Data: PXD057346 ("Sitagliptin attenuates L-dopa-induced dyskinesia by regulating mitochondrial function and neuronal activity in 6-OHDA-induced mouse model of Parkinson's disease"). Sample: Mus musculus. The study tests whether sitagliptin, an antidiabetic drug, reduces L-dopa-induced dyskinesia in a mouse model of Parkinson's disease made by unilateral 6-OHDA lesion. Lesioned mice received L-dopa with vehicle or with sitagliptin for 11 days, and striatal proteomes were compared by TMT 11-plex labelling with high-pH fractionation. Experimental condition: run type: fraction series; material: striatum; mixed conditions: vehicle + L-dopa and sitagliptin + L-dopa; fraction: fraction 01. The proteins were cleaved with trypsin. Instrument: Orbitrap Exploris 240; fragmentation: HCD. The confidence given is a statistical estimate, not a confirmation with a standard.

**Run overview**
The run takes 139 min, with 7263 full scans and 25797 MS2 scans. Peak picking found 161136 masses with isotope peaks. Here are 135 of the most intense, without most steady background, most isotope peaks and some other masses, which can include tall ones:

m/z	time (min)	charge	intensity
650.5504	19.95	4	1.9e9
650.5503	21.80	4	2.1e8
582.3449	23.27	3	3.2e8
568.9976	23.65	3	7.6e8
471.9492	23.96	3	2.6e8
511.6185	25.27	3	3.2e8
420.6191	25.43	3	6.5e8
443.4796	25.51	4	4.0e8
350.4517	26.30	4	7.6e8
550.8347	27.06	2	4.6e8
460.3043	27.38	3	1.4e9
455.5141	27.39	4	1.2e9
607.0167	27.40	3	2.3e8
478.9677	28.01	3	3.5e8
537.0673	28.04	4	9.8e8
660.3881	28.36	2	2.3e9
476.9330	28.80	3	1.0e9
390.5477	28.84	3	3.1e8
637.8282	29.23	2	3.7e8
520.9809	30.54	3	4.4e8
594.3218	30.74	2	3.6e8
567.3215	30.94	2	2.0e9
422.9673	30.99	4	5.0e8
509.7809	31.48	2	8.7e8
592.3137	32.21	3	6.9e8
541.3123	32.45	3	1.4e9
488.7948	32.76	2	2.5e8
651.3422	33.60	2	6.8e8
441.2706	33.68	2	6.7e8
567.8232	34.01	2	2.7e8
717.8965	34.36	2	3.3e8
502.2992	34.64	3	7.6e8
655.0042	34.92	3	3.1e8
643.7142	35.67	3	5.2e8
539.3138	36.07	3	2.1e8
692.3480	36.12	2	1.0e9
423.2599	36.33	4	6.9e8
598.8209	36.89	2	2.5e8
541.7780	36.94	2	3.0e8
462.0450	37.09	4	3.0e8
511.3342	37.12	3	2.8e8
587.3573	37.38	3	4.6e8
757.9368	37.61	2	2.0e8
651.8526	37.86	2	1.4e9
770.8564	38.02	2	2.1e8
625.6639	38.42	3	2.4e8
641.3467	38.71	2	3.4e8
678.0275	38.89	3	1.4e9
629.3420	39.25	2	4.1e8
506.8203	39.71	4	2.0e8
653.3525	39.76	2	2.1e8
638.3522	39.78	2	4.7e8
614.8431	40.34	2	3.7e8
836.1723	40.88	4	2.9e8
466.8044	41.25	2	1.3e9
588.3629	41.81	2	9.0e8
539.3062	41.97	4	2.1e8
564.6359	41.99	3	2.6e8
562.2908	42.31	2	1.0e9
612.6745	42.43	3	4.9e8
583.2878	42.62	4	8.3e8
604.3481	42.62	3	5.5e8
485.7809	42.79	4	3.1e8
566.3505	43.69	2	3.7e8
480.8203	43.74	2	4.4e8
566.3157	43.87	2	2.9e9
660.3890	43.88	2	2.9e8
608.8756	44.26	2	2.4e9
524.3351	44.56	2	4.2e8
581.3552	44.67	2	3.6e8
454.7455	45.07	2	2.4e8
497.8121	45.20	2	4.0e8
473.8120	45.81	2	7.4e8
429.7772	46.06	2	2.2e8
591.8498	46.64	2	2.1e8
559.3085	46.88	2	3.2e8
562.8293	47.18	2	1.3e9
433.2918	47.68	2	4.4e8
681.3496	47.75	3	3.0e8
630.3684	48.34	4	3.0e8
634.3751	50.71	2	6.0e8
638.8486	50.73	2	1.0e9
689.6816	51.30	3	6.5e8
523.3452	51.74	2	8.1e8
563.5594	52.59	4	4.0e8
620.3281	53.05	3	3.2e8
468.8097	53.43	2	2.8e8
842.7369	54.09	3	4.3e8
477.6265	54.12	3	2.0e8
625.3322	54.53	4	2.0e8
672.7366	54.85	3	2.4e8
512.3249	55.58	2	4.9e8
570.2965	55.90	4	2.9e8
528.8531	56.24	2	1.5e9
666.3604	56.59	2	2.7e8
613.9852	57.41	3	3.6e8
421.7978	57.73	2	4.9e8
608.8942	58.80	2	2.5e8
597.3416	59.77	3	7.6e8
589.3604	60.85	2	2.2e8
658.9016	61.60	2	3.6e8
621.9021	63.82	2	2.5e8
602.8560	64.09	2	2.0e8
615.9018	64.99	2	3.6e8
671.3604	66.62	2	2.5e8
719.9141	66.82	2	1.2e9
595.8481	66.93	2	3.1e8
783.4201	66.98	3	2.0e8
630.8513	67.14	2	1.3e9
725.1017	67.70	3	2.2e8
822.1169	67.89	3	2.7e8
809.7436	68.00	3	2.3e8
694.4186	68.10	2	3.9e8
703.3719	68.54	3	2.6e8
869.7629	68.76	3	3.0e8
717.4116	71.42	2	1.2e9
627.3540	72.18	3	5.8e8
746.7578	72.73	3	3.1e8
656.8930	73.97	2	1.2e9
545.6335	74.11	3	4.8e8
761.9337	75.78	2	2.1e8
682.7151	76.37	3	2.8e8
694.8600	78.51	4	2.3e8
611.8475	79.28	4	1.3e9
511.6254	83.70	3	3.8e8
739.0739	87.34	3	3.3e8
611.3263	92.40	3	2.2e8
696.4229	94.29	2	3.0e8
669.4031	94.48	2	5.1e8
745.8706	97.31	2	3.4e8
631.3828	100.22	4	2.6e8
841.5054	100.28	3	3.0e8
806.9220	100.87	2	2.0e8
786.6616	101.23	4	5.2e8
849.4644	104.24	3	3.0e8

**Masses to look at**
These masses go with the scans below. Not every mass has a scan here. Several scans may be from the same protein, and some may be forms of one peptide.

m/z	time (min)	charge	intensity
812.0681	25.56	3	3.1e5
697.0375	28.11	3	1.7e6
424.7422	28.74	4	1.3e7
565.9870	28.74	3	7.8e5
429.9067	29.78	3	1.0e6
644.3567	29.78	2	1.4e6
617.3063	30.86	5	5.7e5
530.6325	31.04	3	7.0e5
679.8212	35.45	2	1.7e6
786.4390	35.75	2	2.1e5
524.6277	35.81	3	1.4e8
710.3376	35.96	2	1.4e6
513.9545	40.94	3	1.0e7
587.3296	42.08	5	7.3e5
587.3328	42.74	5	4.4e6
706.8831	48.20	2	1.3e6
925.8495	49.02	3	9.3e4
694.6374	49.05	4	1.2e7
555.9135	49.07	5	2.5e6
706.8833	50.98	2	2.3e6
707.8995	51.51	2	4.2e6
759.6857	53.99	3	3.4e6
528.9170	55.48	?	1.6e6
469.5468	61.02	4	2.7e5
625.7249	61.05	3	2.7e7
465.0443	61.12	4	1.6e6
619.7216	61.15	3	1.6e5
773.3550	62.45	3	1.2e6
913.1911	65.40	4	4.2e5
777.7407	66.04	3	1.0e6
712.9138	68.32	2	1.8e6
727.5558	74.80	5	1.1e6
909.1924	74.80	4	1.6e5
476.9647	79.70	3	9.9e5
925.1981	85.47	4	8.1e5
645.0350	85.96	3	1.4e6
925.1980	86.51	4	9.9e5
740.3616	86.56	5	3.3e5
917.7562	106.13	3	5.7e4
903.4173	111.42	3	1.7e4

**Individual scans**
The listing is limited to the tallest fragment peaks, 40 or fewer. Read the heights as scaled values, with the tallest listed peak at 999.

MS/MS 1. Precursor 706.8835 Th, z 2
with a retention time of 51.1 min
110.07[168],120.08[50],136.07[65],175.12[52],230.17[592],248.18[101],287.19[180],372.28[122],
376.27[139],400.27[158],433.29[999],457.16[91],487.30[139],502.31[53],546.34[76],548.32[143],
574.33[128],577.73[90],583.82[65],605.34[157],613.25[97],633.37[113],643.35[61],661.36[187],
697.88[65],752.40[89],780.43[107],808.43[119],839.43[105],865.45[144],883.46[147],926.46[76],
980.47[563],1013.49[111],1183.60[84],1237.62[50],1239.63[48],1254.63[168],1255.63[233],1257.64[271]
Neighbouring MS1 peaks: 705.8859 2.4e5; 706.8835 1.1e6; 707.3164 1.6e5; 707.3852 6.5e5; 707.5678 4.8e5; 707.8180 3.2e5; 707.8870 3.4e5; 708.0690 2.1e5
Ranking: {"[TMT6plex]-GLSYSAGGDK[TMT6plex]": "possible", "[TMT6plex]-GLSYSAGDGK[TMT6plex]": "possible"}
Explained peaks (top candidate):
imm. Y: 136.07
intact tag: 230.17
b_1: 287.19
a_2: 372.28
y_1: 376.27
b_2: 400.27
b_3: 487.30
y_3: 548.32
y_4: 605.34
precursor-H2O^2+: 697.88
a_6: 780.43
b_6: 808.43
b_7: 865.45
y_7: 926.46
y_8: 1013.49

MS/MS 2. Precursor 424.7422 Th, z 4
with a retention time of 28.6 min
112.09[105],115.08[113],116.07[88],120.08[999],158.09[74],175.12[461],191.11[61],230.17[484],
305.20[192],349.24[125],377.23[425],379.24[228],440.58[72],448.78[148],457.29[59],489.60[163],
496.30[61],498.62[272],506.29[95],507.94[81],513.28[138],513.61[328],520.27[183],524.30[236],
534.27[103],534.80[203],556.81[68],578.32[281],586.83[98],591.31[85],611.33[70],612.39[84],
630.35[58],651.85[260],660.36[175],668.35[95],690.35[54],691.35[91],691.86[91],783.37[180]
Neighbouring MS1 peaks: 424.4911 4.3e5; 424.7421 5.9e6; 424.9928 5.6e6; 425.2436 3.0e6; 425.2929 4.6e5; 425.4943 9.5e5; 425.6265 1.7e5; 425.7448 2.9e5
Ranking: {"[TMT6plex]-FFSGDRGAPK[TMT6plex]R": "confident"}
Explained peaks:
imm. R-NH3: 112.09
imm. F: 120.08
y_1-NH3: 158.09
y_1: 175.12
intact tag: 230.17
y_6^3+: 305.20
a_1: 349.24
b_1: 377.23
y_5^2+: 379.24
y_10^3+: 440.58
y_6-NH3^2+: 448.78
y_6^2+: 457.29
a_2: 496.30
b_2-H2O: 506.29
b_2: 524.30
b_8^2+: 534.27
y_8-NH3^2+: 534.80
y_9-NH3^2+: 578.32
y_9^2+: 586.83
b_3: 611.33
y_3-NH3: 612.39
y_10-NH3^2+: 651.85
y_10^2+: 660.36
b_4: 668.35
b_5: 783.37

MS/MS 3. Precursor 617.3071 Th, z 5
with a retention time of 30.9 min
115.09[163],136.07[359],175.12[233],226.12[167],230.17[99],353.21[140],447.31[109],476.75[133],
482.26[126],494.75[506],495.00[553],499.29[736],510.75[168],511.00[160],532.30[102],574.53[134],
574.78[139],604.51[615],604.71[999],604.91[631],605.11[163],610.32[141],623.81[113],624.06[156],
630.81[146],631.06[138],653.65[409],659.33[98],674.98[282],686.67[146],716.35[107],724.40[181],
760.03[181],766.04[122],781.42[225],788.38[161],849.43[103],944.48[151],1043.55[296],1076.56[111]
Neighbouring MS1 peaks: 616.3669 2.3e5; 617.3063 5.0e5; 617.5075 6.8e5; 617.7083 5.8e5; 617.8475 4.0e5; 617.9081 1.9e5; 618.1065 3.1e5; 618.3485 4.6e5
Ranking: {"[TMT6plex]-YRPSM[Oxidation]EGYRAPSRQDVYGPQPQVR": "probable"}
Explained peaks:
imm. Y: 136.07
y_1: 175.12
intact tag: 230.17
y_4-NH3: 482.26
y_4: 499.29
b_2-NH3: 532.30
precursor-CH4SO^5+: 604.51
precursor-CH4SO^5+ iso1: 604.71
precursor-CH4SO^5+ iso2: 604.91
precursor-CH4SO^5+ iso3: 605.11
y_5-NH3: 610.32
y_6: 724.40
y_7: 781.42
y_15^2+: 849.43
y_8: 944.48
y_9: 1043.55

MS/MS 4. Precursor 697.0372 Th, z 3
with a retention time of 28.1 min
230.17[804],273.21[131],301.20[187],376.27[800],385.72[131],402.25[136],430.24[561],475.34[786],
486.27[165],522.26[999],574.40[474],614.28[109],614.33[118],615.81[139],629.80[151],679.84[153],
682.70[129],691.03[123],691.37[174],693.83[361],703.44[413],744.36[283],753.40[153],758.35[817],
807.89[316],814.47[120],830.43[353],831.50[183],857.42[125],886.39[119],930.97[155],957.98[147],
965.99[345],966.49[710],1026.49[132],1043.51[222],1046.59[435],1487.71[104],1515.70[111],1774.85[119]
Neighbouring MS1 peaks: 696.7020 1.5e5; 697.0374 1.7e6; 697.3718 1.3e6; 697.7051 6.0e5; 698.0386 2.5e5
Ranking: {"[TMT6plex]-AEPSRGTDSGAQEVVK[TMT6plex]": "confident"}
Explained peaks:
intact tag: 230.17
a_1: 273.21
b_1: 301.20
y_1: 376.27
b_5^2+: 385.72
a_2: 402.25
b_2: 430.24
y_2: 475.34
b_8^2+: 522.26
y_3: 574.40
int PSRGTD: 614.28
b_4: 614.33
b_11^2+: 629.80
precursor-H2O^3+: 691.03
precursor-NH3^3+: 691.37
b_12^2+: 693.83
y_4: 703.44
b_5-NH3: 753.40
b_13^2+: 758.35
b_14^2+: 807.89
y_5-NH3: 814.47
y_14^2+: 830.43
y_5: 831.50
b_15^2+: 857.42
b_8-NH3: 1026.49
b_8: 1043.51
y_8: 1046.59
a_13: 1487.71
b_13: 1515.70

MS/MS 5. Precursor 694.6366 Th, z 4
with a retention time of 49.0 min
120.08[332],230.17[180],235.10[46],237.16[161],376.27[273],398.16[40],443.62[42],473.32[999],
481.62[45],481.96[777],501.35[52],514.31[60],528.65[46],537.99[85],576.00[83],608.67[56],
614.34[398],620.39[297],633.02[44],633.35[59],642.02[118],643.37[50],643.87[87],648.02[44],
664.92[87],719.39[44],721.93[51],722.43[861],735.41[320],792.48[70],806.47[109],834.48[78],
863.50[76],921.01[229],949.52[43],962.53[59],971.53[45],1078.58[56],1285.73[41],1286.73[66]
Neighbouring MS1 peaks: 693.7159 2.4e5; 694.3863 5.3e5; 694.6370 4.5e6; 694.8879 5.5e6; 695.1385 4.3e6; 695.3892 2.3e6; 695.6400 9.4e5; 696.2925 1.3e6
Ranking: {"[TMT6plex]-GK[TMT6plex]K[TMT6plex]PTEDPANDTVDFPK[TMT6plex]": "confident"}
Explained peaks:
imm. F: 120.08
intact tag: 230.17
y_2^2+: 237.16
y_1: 376.27
int DPAN: 398.16
b_6^3+: 443.62
y_2: 473.32
b_7^3+: 481.96
b_3^2+: 501.35
b_8^3+: 514.31
b_9^3+: 537.99
b_10^3+: 576.00
b_11^3+: 614.34
y_3: 620.39
b_12^3+: 648.02
b_6^2+: 664.92
b_14^3+: 719.39
b_7^2+: 722.43
y_4: 735.41
b_9^2+: 806.47
y_5: 834.48
b_10^2+: 863.50
b_11^2+: 921.01
b_12-H2O^2+: 962.53
b_12^2+: 971.53
b_14^2+: 1078.58

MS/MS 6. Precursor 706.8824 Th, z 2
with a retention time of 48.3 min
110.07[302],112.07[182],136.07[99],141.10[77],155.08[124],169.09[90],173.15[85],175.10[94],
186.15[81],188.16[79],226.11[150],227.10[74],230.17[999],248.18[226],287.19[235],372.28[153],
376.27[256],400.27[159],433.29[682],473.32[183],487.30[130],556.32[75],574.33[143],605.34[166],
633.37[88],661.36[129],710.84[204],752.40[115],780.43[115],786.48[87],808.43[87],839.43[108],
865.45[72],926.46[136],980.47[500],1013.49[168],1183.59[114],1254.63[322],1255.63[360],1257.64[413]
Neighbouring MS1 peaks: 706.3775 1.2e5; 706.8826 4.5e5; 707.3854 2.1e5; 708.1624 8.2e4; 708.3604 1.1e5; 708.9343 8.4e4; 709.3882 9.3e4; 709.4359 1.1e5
Ranking: {"[TMT6plex]-GLSSYAGGDK[TMT6plex]": "unlikely", "[TMT6plex]-GLSYSAGDGK[TMT6plex]": "unlikely", "[TMT6plex]-GLSYSAGGDK[TMT6plex]": "unlikely"}
Explained peaks (top candidate):
imm. Y: 136.07
intact tag: 230.17
b_1: 287.19
a_2: 372.28
y_1: 376.27
b_2: 400.27
b_3: 487.30
b_4-H2O: 556.32
b_4: 574.33
y_4: 605.34
a_6: 780.43
b_6: 808.43
y_6: 839.43
b_7: 865.45
y_7: 926.46
y_8: 1013.49

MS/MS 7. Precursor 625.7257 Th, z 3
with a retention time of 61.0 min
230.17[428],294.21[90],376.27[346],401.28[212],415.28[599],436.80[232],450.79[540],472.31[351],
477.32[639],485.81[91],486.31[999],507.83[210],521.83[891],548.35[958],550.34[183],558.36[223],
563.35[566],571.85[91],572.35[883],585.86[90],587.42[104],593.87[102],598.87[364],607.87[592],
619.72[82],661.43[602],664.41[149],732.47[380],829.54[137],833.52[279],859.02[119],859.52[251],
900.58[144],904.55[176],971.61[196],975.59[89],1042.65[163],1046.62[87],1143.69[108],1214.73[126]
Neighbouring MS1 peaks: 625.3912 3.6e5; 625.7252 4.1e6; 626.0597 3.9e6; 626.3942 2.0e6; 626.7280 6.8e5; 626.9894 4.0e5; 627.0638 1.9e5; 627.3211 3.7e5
Ranking: {"[TMT6plex]-K[TMT6plex]LEAAATALATK[TMT6plex]": "confident"}
Explained peaks:
intact tag: 230.17
b_1^2+: 294.21
y_1: 376.27
b_3^2+: 415.28
b_4^2+: 450.79
y_2: 477.32
b_5^2+: 486.31
b_6^2+: 521.83
y_3: 548.35
b_7-H2O^2+: 563.35
b_7^2+: 572.35
b_1: 587.42
b_8-H2O^2+: 598.87
b_8^2+: 607.87
precursor-H2O^3+: 619.72
y_4: 661.43
b_9^2+: 664.41
y_5: 732.47
b_3: 829.54
y_6: 833.52
b_4: 900.58
y_7: 904.55
b_5: 971.61
y_8: 975.59
b_6: 1042.65
y_9: 1046.62
b_7: 1143.69
b_8: 1214.73

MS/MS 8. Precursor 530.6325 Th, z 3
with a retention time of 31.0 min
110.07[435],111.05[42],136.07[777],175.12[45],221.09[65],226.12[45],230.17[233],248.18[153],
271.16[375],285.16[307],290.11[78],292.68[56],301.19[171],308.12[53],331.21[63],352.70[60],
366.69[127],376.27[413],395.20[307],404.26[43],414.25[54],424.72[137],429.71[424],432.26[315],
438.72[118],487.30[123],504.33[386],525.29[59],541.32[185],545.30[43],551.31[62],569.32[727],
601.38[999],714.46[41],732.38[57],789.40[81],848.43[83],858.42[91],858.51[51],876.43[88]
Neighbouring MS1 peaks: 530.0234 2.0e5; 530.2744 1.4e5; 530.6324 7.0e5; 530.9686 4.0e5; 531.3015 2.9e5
Ranking: {"[TMT6plex]-TTHYGSLPQK[TMT6plex]": "confident"}
Explained peaks:
imm. H: 110.07
imm. Y: 136.07
int YG: 221.09
int PQ: 226.12
intact tag: 230.17
b_3^2+: 285.16
int YGS-H2O: 290.11
y_3-NH3^2+: 292.68
y_3^2+: 301.19
int YGS: 308.12
b_1: 331.21
b_4^2+: 366.69
y_1: 376.27
b_5^2+: 395.20
a_2: 404.26
b_2-H2O: 414.25
b_6-H2O^2+: 429.71
b_2: 432.26
b_6^2+: 438.72
y_2-NH3: 487.30
y_2: 504.33
a_3: 541.32
b_3-H2O: 551.31
b_3: 569.32
y_3: 601.38
y_4: 714.46
b_4: 732.38
b_5: 789.40
a_6: 848.43
b_6-H2O: 858.42
y_6: 858.51
b_6: 876.43

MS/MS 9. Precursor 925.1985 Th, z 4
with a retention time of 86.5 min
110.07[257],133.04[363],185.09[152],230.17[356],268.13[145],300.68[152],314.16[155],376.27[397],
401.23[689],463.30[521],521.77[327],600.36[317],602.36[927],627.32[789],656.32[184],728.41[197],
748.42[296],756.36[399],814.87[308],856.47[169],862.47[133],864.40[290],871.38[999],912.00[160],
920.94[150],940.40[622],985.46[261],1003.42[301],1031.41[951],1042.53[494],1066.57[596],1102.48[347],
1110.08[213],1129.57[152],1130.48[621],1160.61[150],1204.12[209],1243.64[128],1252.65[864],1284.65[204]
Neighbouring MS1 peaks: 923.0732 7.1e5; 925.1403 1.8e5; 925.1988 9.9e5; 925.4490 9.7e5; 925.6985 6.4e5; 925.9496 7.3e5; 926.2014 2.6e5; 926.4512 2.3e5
Ranking: {"[TMT6plex]-GNPEEDC[Carbamidomethyl]VPSTSPM[Oxidation]EVLDRLIEQGAGAHSK[TMT6plex]": "probable"}
Explained peaks:
imm. H: 110.07
imm. C(cam): 133.04
int PS: 185.09
intact tag: 230.17
y_3^2+: 300.68
y_1: 376.27
b_2: 401.23
y_2: 463.30
y_3: 600.36
b_4: 627.32
y_5: 728.41
y_12^2+: 748.42
b_5: 756.36
y_7: 856.47
y_14^2+: 862.47
b_6: 871.38
y_15^2+: 912.00
precursor-NH3^4+: 920.94
a_7: 1003.42
b_7: 1031.41
a_8: 1102.48
b_8: 1130.48
y_22-CH4SO^2+: 1252.65
y_22^2+: 1284.65

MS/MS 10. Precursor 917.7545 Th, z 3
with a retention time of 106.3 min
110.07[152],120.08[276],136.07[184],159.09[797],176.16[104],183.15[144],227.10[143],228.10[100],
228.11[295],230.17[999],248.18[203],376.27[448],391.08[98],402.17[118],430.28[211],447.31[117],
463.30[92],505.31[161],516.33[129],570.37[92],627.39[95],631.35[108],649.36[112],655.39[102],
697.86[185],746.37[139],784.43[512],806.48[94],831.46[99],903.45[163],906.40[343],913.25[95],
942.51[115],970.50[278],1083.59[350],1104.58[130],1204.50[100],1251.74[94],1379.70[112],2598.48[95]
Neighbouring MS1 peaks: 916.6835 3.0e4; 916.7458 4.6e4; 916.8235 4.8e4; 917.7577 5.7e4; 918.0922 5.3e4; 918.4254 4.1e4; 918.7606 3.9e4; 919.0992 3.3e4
Ranking: unknown

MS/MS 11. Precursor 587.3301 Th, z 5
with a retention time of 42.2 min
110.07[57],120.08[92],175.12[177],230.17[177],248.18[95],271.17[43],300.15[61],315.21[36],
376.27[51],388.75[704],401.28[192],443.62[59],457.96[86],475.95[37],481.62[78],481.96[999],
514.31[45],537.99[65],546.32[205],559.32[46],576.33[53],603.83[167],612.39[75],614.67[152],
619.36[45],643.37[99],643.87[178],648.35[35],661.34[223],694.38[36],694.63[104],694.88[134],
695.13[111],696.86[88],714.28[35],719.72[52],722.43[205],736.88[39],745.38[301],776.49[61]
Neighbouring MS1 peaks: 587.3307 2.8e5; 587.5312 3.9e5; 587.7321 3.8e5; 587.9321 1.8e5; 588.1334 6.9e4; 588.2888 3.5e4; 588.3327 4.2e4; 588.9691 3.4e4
Compared with scan 5, this peptide measures about 157.10 Da heavier. Recurring here: scan 5's b_6^3+, b_7^2+, b_7^3+, b_8^3+ and b_9^3+.
Ranking: {"[TMT6plex]-GK[TMT6plex]K[TMT6plex]PTEDPAN[Deamidated]DTVDFPK[TMT6plex]R": "confident"}
Explained peaks:
imm. F: 120.08
y_1: 175.12
intact tag: 230.17
y_3^2+: 315.21
y_4^2+: 388.75
b_6^3+: 443.62
b_7^3+: 481.96
b_8^3+: 514.31
b_9^3+: 537.99
y_7^2+: 546.32
b_10^3+: 576.33
y_8^2+: 603.83
y_3-NH3: 612.39
b_11^3+: 614.67
b_12^3+: 648.35
y_9^2+: 661.34
y_10^2+: 696.86
b_14^3+: 719.72
b_7^2+: 722.43
y_11-NH3^2+: 736.88
y_11^2+: 745.38
y_4: 776.49

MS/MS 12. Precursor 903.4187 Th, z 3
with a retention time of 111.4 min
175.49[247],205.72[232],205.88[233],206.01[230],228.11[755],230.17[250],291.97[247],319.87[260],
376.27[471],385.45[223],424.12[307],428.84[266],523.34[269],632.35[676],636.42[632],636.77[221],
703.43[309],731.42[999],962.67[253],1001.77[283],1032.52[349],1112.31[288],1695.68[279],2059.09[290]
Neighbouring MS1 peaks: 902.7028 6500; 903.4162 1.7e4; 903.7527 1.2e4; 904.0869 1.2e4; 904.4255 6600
Ranking: {"[TMT6plex]-FSPAVWDETC[Carbamidomethyl]N[Deamidated]C[Carbamidomethyl]M[Oxidation]LDIFK[TMT6plex]": "probable"}
Explained peaks:
intact tag: 230.17
y_1: 376.27
y_2: 523.34
b_4: 632.35
y_3: 636.42
a_5: 703.43
b_5: 731.42
b_7: 1032.52

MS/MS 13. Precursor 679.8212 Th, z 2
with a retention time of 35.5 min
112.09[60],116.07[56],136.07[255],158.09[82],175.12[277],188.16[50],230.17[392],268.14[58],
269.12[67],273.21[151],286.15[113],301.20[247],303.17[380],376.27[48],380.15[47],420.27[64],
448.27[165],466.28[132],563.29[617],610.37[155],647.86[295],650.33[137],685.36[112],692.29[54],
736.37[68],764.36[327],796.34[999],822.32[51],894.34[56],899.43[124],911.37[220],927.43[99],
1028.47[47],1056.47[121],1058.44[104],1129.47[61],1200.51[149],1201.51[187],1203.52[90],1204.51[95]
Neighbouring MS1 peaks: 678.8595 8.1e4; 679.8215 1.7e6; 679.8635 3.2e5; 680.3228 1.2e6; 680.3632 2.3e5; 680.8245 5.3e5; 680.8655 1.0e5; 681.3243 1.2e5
Ranking: {"[TMT6plex]-AFN[Deamidated]SNYEQR": "confident"}
Explained peaks:
imm. R-NH3: 112.09
imm. Y: 136.07
y_1-NH3: 158.09
y_1: 175.12
intact tag: 230.17
a_1: 273.21
y_2-NH3: 286.15
b_1: 301.20
y_2: 303.17
a_2: 420.27
b_2: 448.27
b_3: 563.29
b_4: 650.33
y_5-NH3: 692.29
a_5: 736.37
b_5: 764.36
y_6: 796.34
y_7-NH3: 894.34
a_6: 899.43
y_7: 911.37
b_6: 927.43
a_7: 1028.47
b_7: 1056.47
y_8: 1058.44

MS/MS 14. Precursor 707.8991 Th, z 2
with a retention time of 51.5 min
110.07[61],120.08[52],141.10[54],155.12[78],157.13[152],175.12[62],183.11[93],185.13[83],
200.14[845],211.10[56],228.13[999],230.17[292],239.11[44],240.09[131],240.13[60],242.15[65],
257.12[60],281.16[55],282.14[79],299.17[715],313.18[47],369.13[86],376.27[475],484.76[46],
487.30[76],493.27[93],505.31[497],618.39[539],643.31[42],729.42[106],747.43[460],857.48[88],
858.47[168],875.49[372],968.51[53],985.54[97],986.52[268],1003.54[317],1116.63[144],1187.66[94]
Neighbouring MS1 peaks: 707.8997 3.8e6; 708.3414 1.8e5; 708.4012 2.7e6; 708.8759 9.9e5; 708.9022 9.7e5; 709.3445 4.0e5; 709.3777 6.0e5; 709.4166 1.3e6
Ranking: {"NIAIQQELEK[TMT6plex]": "confident"}
Explained peaks:
int IA-CO: 157.13
int IA: 185.13
a_2: 200.14
b_2-NH3: 211.10
b_2: 228.13
intact tag: 230.17
int IQ: 242.15
int QQ: 257.12
b_3-H2O: 281.16
b_3-NH3: 282.14
b_3: 299.17
int AIQ: 313.18
y_1: 376.27
y_2-H2O: 487.30
y_6-H2O^2+: 493.27
y_2: 505.31
y_3: 618.39
y_4-H2O: 729.42
y_4: 747.43
y_5-H2O: 857.48
y_5-NH3: 858.47
y_5: 875.49
y_6-H2O: 985.54
y_6-NH3: 986.52
y_6: 1003.54
y_7: 1116.63
y_8: 1187.66

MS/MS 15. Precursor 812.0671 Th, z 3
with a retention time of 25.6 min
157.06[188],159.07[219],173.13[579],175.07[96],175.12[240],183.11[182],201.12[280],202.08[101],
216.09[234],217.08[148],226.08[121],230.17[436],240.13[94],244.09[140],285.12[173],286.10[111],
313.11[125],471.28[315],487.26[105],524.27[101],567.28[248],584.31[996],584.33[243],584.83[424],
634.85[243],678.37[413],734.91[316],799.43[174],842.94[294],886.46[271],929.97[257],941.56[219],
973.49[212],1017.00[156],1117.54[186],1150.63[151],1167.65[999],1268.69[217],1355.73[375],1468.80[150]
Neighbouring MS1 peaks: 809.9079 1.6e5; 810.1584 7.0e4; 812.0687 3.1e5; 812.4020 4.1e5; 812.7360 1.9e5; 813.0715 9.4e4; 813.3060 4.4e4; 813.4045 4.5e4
Ranking: {"VTGGSSSSSSELSTPEK[TMT6plex]PPSQR": "confident"}
Explained peaks:
int SS-H2O: 157.06
int TG: 159.07
a_2: 173.13
int SS: 175.07
y_1: 175.12
b_2-H2O: 183.11
b_2: 201.12
int GGS: 202.08
int SQ: 216.09
int SE: 217.08
intact tag: 230.17
b_3-H2O: 240.13
y_6^2+: 471.28
y_4: 487.26
y_5-NH3: 567.28
y_5: 584.31
y_9^2+: 634.85
y_10^2+: 678.37
y_11^2+: 734.91
y_12^2+: 799.43
y_13^2+: 842.94
y_14^2+: 886.46
y_15^2+: 929.97
y_6: 941.56
y_16^2+: 973.49
y_17^2+: 1017.00
y_20^2+: 1117.54
y_8-NH3: 1150.63
y_8: 1167.65
y_9: 1268.69
y_10: 1355.73
y_11: 1468.80

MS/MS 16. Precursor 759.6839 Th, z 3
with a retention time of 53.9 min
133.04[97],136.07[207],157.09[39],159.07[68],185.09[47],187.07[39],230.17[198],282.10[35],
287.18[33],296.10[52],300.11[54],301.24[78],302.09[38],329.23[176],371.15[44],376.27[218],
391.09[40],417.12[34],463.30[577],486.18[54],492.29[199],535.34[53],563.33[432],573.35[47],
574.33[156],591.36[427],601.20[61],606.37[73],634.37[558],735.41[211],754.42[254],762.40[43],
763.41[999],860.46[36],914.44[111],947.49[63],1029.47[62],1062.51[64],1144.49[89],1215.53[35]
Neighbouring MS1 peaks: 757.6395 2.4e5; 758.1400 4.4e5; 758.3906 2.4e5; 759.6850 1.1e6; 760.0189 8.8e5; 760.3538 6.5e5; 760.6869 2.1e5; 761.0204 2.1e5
Ranking: {"[TMT6plex]-VYAAEPSN[Deamidated]ADDC[Carbamidomethyl]YQSK[TMT6plex]": "confident"}
Explained peaks:
imm. C(cam): 133.04
imm. Y: 136.07
int PS-CO: 157.09
int N[Deamidated]A-CO: 159.07
int PS: 185.09
int N[Deamidated]A: 187.07
intact tag: 230.17
int PSN[Deamidated]-H2O: 282.10
y_3-H2O^2+: 287.18
int PSN[Deamidated]: 300.11
a_1: 301.24
int N[Deamidated]AD: 302.09
b_1: 329.23
int PSN[Deamidated]A: 371.15
y_1: 376.27
int DDC[Carbamidomethyl]: 391.09
int N[Deamidated]ADD: 417.12
y_2: 463.30
int PSN[Deamidated]AD: 486.18
b_2: 492.29
a_3: 535.34
b_3: 563.33
y_3-H2O: 573.35
y_3-NH3: 574.33
y_3: 591.36
int PSN[Deamidated]ADD: 601.20
a_4: 606.37
b_4: 634.37
a_5: 735.41
y_4: 754.42
b_5: 763.41
b_6: 860.46
y_5: 914.44
b_7: 947.49
y_6: 1029.47
b_8: 1062.51
y_7: 1144.49
y_8: 1215.53

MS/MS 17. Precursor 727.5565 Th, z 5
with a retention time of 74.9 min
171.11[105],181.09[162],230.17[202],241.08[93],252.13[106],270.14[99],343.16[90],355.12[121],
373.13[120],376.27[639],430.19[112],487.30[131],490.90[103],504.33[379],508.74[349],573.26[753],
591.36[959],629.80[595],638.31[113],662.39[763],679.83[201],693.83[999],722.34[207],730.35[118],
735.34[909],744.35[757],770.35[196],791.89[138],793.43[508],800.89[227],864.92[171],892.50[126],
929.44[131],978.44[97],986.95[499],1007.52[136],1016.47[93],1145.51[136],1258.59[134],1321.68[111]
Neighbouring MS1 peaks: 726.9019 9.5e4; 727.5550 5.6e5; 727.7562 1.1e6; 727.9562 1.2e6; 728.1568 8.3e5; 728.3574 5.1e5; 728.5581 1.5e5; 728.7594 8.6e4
Ranking: {"[TMT6plex]-DRPSESDELQTIQEDPTAASGGLDVMASQK[TMT6plex]": "confident"}
Explained peaks:
int GL: 171.11
intact tag: 230.17
int PTA-H2O: 252.13
int PTA: 270.14
int GGLD: 343.16
int QED-H2O: 355.12
int QED: 373.13
y_1: 376.27
y_2-NH3: 487.30
y_2: 504.33
b_7^2+: 508.74
b_8^2+: 573.26
y_3: 591.36
b_9^2+: 629.80
y_4: 662.39
b_10^2+: 693.83
b_11-H2O^2+: 735.34
b_11^2+: 744.35
b_12-H2O^2+: 791.89
y_5: 793.43
b_12^2+: 800.89
b_13^2+: 864.92
y_6: 892.50
b_14^2+: 929.44
b_15-NH3^2+: 978.44
b_15^2+: 986.95
y_7: 1007.52
b_7: 1016.47
b_8: 1145.51
b_9: 1258.59
y_11: 1321.68

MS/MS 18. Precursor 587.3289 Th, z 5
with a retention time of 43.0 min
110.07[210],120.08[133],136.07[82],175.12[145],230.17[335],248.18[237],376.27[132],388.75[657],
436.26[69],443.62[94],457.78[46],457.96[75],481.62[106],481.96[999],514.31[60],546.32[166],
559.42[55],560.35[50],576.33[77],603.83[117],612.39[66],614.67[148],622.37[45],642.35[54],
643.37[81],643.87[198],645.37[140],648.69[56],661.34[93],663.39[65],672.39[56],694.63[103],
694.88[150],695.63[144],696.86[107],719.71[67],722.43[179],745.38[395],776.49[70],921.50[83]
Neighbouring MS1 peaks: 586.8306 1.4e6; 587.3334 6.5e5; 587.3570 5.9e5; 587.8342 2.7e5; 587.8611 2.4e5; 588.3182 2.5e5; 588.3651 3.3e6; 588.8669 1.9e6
The same precursor as scan 11. Recurring here: scan 11's y_1, y_4, y_4^2+, y_7^2+, y_8^2+, y_9^2+, y_10^2+ and y_11^2+.
Ranking: {"[TMT6plex]-GK[TMT6plex]K[TMT6plex]PTEDPAN[Deamidated]DTVDFPK[TMT6plex]R": "probable"}
Explained peaks:
imm. F: 120.08
y_1: 175.12
intact tag: 230.17
y_4^2+: 388.75
b_6^3+: 443.62
b_7^3+: 481.96
b_8^3+: 514.31
y_7^2+: 546.32
b_10^3+: 576.33
y_8^2+: 603.83
y_3-NH3: 612.39
b_11^3+: 614.67
y_9^2+: 661.34
y_10^2+: 696.86
b_14^3+: 719.71
b_7^2+: 722.43
y_11^2+: 745.38
y_4: 776.49
b_11^2+: 921.50

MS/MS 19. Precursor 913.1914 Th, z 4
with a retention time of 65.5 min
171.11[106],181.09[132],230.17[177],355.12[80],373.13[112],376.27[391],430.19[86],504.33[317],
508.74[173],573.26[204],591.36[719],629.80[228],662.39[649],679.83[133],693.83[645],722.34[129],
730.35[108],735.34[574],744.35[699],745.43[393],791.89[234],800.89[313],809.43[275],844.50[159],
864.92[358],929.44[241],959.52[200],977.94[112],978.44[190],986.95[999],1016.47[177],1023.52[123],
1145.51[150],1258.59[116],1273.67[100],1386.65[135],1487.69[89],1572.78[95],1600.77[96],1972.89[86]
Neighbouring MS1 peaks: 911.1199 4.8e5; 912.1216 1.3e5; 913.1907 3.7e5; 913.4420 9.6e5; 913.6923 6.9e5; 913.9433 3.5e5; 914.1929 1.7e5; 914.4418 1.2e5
Relative to scan 17, this peptide measures about 15.99 Da heavier. Shared peaks include that scan's b_12^2+, b_13^2+, b_14^2+, b_15^2+, y_1, y_2, y_3 and y_4. Shifted by that mass: scan 17's y_5 to 809.43, y_7 to 1023.52.
Ranking: {"[TMT6plex]-DRPSESDELQTIQEDPTAASGGLDVM[Oxidation]ASQK[TMT6plex]": "confident"}
Explained peaks:
int GL: 171.11
intact tag: 230.17
int QED-H2O: 355.12
int QED: 373.13
y_1: 376.27
y_2: 504.33
b_7^2+: 508.74
b_8^2+: 573.26
y_3: 591.36
b_9^2+: 629.80
y_4: 662.39
b_10^2+: 693.83
b_11-H2O^2+: 735.34
b_11^2+: 744.35
y_5-CH4SO: 745.43
b_12-H2O^2+: 791.89
b_12^2+: 800.89
y_5: 809.43
y_6-CH4SO: 844.50
b_13^2+: 864.92
b_14^2+: 929.44
y_7-CH4SO: 959.52
b_15-H2O^2+: 977.94
b_15-NH3^2+: 978.44
b_15^2+: 986.95
b_7: 1016.47
y_7: 1023.52
b_8: 1145.51
b_9: 1258.59
y_11-CH4SO: 1273.67
b_10: 1386.65
b_11: 1487.69
a_12: 1572.78
b_12: 1600.77
b_15: 1972.89

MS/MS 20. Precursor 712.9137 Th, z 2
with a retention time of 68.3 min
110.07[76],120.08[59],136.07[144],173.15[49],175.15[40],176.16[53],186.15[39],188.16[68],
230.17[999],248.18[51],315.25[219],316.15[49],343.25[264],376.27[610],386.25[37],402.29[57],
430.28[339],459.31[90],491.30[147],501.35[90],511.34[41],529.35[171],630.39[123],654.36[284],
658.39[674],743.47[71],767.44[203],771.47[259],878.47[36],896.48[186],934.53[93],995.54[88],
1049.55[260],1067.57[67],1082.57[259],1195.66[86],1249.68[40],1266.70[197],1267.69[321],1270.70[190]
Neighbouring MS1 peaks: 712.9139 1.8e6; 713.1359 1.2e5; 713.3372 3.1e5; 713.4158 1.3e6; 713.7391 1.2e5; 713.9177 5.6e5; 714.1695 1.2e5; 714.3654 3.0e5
Ranking: {"[TMT6plex]-LSVEIYDK[TMT6plex]": "confident"}
Explained peaks:
imm. Y: 136.07
intact tag: 230.17
a_1: 315.25
int SVE: 316.15
b_1: 343.25
y_1: 376.27
a_2: 402.29
b_2: 430.28
y_2: 491.30
a_3: 501.35
b_3-H2O: 511.34
b_3: 529.35
a_4: 630.39
y_3: 654.36
b_4: 658.39
a_5: 743.47
y_4: 767.44
b_5: 771.47
y_5-H2O: 878.47
y_5: 896.48
b_6: 934.53
y_6: 995.54
b_7: 1049.55
y_7: 1082.57

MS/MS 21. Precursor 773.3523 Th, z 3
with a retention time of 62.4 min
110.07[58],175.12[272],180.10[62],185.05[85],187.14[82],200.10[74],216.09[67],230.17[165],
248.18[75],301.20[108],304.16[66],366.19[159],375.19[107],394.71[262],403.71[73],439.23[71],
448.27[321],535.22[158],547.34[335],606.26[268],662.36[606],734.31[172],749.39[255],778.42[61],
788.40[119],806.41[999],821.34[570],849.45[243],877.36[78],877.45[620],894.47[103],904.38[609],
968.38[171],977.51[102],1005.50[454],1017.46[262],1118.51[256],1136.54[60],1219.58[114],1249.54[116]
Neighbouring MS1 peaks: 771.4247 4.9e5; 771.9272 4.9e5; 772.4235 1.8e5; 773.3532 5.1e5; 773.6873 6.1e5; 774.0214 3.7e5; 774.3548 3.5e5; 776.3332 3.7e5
Ranking: {"[TMT6plex]-AFVDSGAQMTIM[Oxidation]SQAC[Carbamidomethyl]AER": "confident"}
Explained peaks:
y_1: 175.12
int AQ: 200.10
int SQ: 216.09
intact tag: 230.17
b_1: 301.20
y_2: 304.16
y_3: 375.19
b_2: 448.27
y_4: 535.22
b_3: 547.34
y_5: 606.26
b_4: 662.36
y_6: 734.31
b_5: 749.39
a_6: 778.42
b_6-H2O: 788.40
b_6: 806.41
y_7: 821.34
a_7: 849.45
y_16-H2O^2+: 877.36
b_7: 877.45
y_8-CH4SO: 904.38
y_8: 968.38
a_8: 977.51
b_8: 1005.50
y_9-CH4SO: 1017.46
y_10-CH4SO: 1118.51
b_9: 1136.54
b_10-H2O: 1219.58
y_11-CH4SO: 1249.54

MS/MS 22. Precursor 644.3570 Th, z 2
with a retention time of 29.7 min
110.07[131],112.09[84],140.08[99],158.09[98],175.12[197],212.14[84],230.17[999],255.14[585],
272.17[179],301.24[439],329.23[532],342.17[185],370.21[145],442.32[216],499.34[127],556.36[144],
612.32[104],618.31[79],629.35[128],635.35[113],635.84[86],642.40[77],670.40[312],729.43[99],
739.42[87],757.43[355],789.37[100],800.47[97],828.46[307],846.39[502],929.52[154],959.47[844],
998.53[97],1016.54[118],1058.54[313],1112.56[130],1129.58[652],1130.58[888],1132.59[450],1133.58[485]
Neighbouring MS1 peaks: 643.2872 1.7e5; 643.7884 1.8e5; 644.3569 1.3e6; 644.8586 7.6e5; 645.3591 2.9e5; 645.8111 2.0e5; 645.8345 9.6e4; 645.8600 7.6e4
Ranking: {"[TMT6plex]-VLGGNSATSPR": "confident"}
Explained peaks:
imm. R-NH3: 112.09
y_1-NH3: 158.09
y_1: 175.12
intact tag: 230.17
y_2-NH3: 255.14
y_2: 272.17
a_1: 301.24
b_1: 329.23
y_3-NH3: 342.17
b_2: 442.32
b_3: 499.34
b_4: 556.36
y_6: 618.31
precursor-H2O^2+: 635.35
precursor-NH3^2+: 635.84
a_5: 642.40
b_5: 670.40
a_6: 729.43
b_6-H2O: 739.42
b_6: 757.43
y_8: 789.37
a_7: 800.47
b_7: 828.46
y_9: 846.39
b_8: 929.52
y_10: 959.47
b_9-H2O: 998.53
b_9: 1016.54

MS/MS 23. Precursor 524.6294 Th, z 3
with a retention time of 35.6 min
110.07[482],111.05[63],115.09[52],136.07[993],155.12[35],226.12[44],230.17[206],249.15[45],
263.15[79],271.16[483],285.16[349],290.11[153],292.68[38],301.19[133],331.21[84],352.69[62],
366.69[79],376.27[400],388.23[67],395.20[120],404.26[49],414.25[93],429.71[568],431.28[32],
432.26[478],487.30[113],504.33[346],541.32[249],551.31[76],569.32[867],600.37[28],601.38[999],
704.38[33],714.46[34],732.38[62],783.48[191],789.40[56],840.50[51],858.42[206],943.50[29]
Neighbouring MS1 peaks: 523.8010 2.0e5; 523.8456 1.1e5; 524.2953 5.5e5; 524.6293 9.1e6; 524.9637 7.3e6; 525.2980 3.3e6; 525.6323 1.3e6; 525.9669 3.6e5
Against scan 8, this peptide measures about 18.01 Da lighter. The peaks in common include that scan's b_4^2+, b_5, b_5^2+, y_1, y_2, y_3, y_3^2+ and y_4. Moved by the same mass, divided by the ion's charge: scan 8's b_6 to 858.42, b_6^2+ to 429.71, y_6 to 840.50.
Ranking: {"[TMT6plex]-TTHYGS[Dehydrated]LPQK[TMT6plex]": "probable"}
Explained peaks:
imm. H: 110.07
imm. Y: 136.07
int PQ: 226.12
intact tag: 230.17
b_3^2+: 285.16
int YGS[Dehydrated]: 290.11
y_3-NH3^2+: 292.68
y_3^2+: 301.19
b_1: 331.21
b_4^2+: 366.69
y_1: 376.27
b_5^2+: 395.20
a_2: 404.26
b_2-H2O: 414.25
b_6^2+: 429.71
b_2: 432.26
y_2-NH3: 487.30
y_2: 504.33
a_3: 541.32
b_3-H2O: 551.31
b_3: 569.32
y_3: 601.38
a_4: 704.38
y_4: 714.46
b_4: 732.38
y_5: 783.48
b_5: 789.40
y_6: 840.50
b_6: 858.42

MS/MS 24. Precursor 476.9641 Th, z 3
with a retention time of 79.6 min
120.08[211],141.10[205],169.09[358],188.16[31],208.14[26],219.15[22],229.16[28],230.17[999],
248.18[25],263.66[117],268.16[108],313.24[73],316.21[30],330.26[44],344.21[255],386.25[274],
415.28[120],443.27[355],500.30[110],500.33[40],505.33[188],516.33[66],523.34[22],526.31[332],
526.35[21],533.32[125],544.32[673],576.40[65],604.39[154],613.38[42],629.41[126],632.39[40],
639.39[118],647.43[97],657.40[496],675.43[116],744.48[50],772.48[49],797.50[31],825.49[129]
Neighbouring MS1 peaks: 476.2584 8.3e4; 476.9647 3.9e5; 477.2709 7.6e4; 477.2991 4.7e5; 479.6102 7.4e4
Ranking: not identified

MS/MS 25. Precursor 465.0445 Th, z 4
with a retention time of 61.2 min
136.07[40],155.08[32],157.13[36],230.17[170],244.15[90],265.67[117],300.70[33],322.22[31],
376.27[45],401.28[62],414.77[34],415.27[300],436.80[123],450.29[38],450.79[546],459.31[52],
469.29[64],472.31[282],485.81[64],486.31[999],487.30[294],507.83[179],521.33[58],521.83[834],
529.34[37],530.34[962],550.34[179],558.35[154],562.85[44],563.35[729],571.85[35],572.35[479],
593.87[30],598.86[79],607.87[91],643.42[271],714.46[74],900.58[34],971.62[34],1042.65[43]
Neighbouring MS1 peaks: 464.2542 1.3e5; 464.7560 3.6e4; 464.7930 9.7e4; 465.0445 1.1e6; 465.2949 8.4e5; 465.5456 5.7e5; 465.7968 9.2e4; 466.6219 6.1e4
Relative to scan 7, the neutral mass is about 18.01 Da lighter. Recurring here: that scan's b_4^2+, b_5, b_5^2+, b_6, b_6^2+, b_7^2+, b_8^2+ and y_1. Shifted by that mass: that scan's y_2 to 459.31, y_3 to 530.34, y_4 to 643.42, y_5 to 714.46.
Ranking: {"[TMT6plex]-K[TMT6plex]LEAAATALAT[Dehydrated]K[TMT6plex]": "probable"}
Explained peaks:
int AT[Dehydrated]: 155.08
intact tag: 230.17
y_3^2+: 265.67
y_4^2+: 322.22
y_1: 376.27
b_3^2+: 415.27
b_4^2+: 450.79
y_2: 459.31
b_5^2+: 486.31
b_6^2+: 521.83
y_3: 530.34
b_7-H2O^2+: 563.35
b_7^2+: 572.35
b_8-H2O^2+: 598.86
b_8^2+: 607.87
y_4: 643.42
y_5: 714.46
b_4: 900.58
b_5: 971.62
b_6: 1042.65

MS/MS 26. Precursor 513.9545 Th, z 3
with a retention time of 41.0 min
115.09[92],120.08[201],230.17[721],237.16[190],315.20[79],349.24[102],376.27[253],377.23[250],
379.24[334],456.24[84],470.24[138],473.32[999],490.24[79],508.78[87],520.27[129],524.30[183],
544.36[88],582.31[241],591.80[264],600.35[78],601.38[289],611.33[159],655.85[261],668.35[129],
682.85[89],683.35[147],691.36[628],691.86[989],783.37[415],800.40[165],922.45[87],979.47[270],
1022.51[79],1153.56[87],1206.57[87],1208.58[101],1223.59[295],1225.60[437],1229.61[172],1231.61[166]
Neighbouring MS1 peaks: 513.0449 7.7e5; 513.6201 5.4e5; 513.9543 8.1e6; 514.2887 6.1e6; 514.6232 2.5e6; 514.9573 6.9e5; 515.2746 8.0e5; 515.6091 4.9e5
Compared with scan 2, the neutral mass is about 156.10 Da lighter. The peaks in common include that scan's b_1, b_2, b_3, b_4 and b_5. Moved by the same mass, divided by the ion's charge: that scan's y_6^2+ to 379.24 (y_5^2+ here), y_9^2+ to 508.78 (y_8^2+ here), y_10^2+ to 582.31 (y_9^2+ here).
Ranking: {"[TMT6plex]-FFSGDRGAPK[TMT6plex]": "confident"}
Explained peaks:
imm. F: 120.08
intact tag: 230.17
y_2^2+: 237.16
a_1: 349.24
y_1: 376.27
b_1: 377.23
y_5^2+: 379.24
b_6^2+: 470.24
y_2: 473.32
b_7-NH3^2+: 490.24
y_8^2+: 508.78
b_2: 524.30
y_3: 544.36
y_9^2+: 582.31
y_4: 601.38
b_3: 611.33
b_4: 668.35
b_5: 783.37
b_6-NH3: 922.45
b_7-NH3: 979.47

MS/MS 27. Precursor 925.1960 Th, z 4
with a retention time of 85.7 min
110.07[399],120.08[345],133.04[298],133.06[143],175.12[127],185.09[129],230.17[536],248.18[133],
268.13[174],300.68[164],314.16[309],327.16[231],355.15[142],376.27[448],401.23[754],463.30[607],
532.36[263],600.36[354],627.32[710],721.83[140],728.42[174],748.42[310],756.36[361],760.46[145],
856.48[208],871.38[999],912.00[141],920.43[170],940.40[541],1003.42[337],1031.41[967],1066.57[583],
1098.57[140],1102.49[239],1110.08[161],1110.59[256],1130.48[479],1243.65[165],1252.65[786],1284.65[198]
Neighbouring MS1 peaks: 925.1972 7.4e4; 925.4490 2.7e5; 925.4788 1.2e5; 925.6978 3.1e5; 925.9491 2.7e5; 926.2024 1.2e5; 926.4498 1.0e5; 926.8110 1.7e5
Same precursor as scan 9. Shared peaks include that scan's y_2, y_3, y_3^2+, y_5, y_7, y_12^2+, y_15^2+ and y_22^2+.
Ranking: {"[TMT6plex]-GNPEEDC[Carbamidomethyl]VPSTSPM[Oxidation]EVLDRLIEQGAGAHSK[TMT6plex]": "probable"}
Explained peaks:
imm. H: 110.07
imm. C(cam): 133.04
int PS: 185.09
intact tag: 230.17
y_3^2+: 300.68
y_1: 376.27
b_2: 401.23
y_2: 463.30
y_3: 600.36
b_4: 627.32
y_5: 728.42
y_12^2+: 748.42
b_5: 756.36
y_7: 856.48
b_6: 871.38
y_15^2+: 912.00
a_7: 1003.42
b_7: 1031.41
y_18-CH4SO^2+: 1066.57
y_18^2+: 1098.57
a_8: 1102.49
b_8: 1130.48
y_22-CH4SO^2+: 1252.65
y_22^2+: 1284.65

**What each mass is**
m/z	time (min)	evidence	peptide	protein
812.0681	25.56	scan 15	VTGGSSSSSSELSTPEK[TMT6plex]PPSQR	Tsc1
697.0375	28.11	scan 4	[TMT6plex]-AEPSRGTDSGAQEVVK[TMT6plex]	Arfgef2
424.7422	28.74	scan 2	[TMT6plex]-FFSGDRGAPK[TMT6plex]R	Mbp
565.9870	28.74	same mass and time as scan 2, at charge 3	[TMT6plex]-FFSGDRGAPK[TMT6plex]R	Mbp
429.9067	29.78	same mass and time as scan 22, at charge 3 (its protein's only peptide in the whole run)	[TMT6plex]-VLGGNSATSPR	Tab2 (rests on one peptide)
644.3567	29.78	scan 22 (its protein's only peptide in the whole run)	[TMT6plex]-VLGGNSATSPR	Tab2 (rests on one peptide)
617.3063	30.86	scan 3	[TMT6plex]-YRPSM[Oxidation]EGYRAPSRQDVYGPQPQVR	Ctnnd1
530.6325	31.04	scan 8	[TMT6plex]-TTHYGSLPQK[TMT6plex]	Mbp
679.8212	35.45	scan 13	[TMT6plex]-AFN[Deamidated]SNYEQR	Arfgef2
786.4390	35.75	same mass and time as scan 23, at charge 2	[TMT6plex]-TTHYGS[Dehydrated]LPQK[TMT6plex]	Mbp
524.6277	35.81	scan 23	[TMT6plex]-TTHYGS[Dehydrated]LPQK[TMT6plex]	Mbp
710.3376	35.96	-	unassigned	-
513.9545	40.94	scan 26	[TMT6plex]-FFSGDRGAPK[TMT6plex]	Mbp
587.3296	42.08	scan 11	[TMT6plex]-GK[TMT6plex]K[TMT6plex]PTEDPAN[Deamidated]DTVDFPK[TMT6plex]R	Ctnnd1
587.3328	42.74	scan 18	[TMT6plex]-GK[TMT6plex]K[TMT6plex]PTEDPAN[Deamidated]DTVDFPK[TMT6plex]R	Ctnnd1
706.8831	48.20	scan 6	[TMT6plex]-GLSSYAGGDK[TMT6plex] (only a guess)	-
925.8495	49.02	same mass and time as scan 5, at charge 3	[TMT6plex]-GK[TMT6plex]K[TMT6plex]PTEDPANDTVDFPK[TMT6plex]	Ctnnd1
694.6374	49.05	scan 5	[TMT6plex]-GK[TMT6plex]K[TMT6plex]PTEDPANDTVDFPK[TMT6plex]	Ctnnd1
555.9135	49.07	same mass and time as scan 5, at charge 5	[TMT6plex]-GK[TMT6plex]K[TMT6plex]PTEDPANDTVDFPK[TMT6plex]	Ctnnd1
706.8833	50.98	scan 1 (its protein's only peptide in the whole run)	[TMT6plex]-GLSYSAGGDK[TMT6plex] (only a guess)	Plb1, if the peptide is right (rests on one peptide)
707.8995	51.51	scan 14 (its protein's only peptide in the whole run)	NIAIQQELEK[TMT6plex]	Stambp (rests on one peptide)
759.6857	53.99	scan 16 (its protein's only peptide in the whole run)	[TMT6plex]-VYAAEPSN[Deamidated]ADDC[Carbamidomethyl]YQSK[TMT6plex]	Srr (rests on one peptide)
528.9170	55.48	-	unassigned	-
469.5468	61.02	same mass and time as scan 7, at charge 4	[TMT6plex]-K[TMT6plex]LEAAATALATK[TMT6plex]	Rpl4
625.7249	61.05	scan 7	[TMT6plex]-K[TMT6plex]LEAAATALATK[TMT6plex]	Rpl4
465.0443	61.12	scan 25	[TMT6plex]-K[TMT6plex]LEAAATALAT[Dehydrated]K[TMT6plex]	Rpl4
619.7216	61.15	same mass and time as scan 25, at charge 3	[TMT6plex]-K[TMT6plex]LEAAATALAT[Dehydrated]K[TMT6plex]	Rpl4
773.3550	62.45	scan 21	[TMT6plex]-AFVDSGAQMTIM[Oxidation]SQAC[Carbamidomethyl]AER	Ddi2 (or a close relative)
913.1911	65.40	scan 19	[TMT6plex]-DRPSESDELQTIQEDPTAASGGLDVM[Oxidation]ASQK[TMT6plex]	Mbp
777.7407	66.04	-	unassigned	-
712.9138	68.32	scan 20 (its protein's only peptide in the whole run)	[TMT6plex]-LSVEIYDK[TMT6plex]	Kcnk2 (rests on one peptide)
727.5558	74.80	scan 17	[TMT6plex]-DRPSESDELQTIQEDPTAASGGLDVMASQK[TMT6plex]	Mbp
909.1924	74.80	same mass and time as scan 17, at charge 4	[TMT6plex]-DRPSESDELQTIQEDPTAASGGLDVMASQK[TMT6plex]	Mbp
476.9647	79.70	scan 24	unassigned	-
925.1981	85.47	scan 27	[TMT6plex]-GNPEEDC[Carbamidomethyl]VPSTSPM[Oxidation]EVLDRLIEQGAGAHSK[TMT6plex]	Tsc1
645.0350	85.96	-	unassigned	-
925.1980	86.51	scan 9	[TMT6plex]-GNPEEDC[Carbamidomethyl]VPSTSPM[Oxidation]EVLDRLIEQGAGAHSK[TMT6plex]	Tsc1
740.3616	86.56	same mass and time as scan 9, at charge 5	[TMT6plex]-GNPEEDC[Carbamidomethyl]VPSTSPM[Oxidation]EVLDRLIEQGAGAHSK[TMT6plex]	Tsc1
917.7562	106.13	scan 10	unassigned	-
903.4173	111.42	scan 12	[TMT6plex]-FSPAVWDETC[Carbamidomethyl]N[Deamidated]C[Carbamidomethyl]M[Oxidation]LDIFK[TMT6plex]	Arfgef2

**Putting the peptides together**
- Scans 2, 8, 17, 19, 23 and 26: 4 peptides of Myelin basic protein (Mbp, P04370). These scans cover residues 109-138, 176-186 and 196-205 of its 250 residues.
- Scans 3, 5, 11 and 18: 3 peptides of Catenin delta-1 (Ctnnd1, P30999). These scans cover residues 241-264 and 632-649 of its 938 residues.
- Scans 4, 12 and 13: 3 peptides of Brefeldin A-inhibited guanine nucleotide-exchange protein 2 (Arfgef2, A2A5R2). These scans cover residues 282-297, 1469-1486 and 1634-1642 of its 1792 residues.
- Scans 9, 15 and 27: 2 peptides of Hamartin (Tsc1, Q9EP53). These scans cover residues 630-659 and 1031-1052 of its 1161 residues.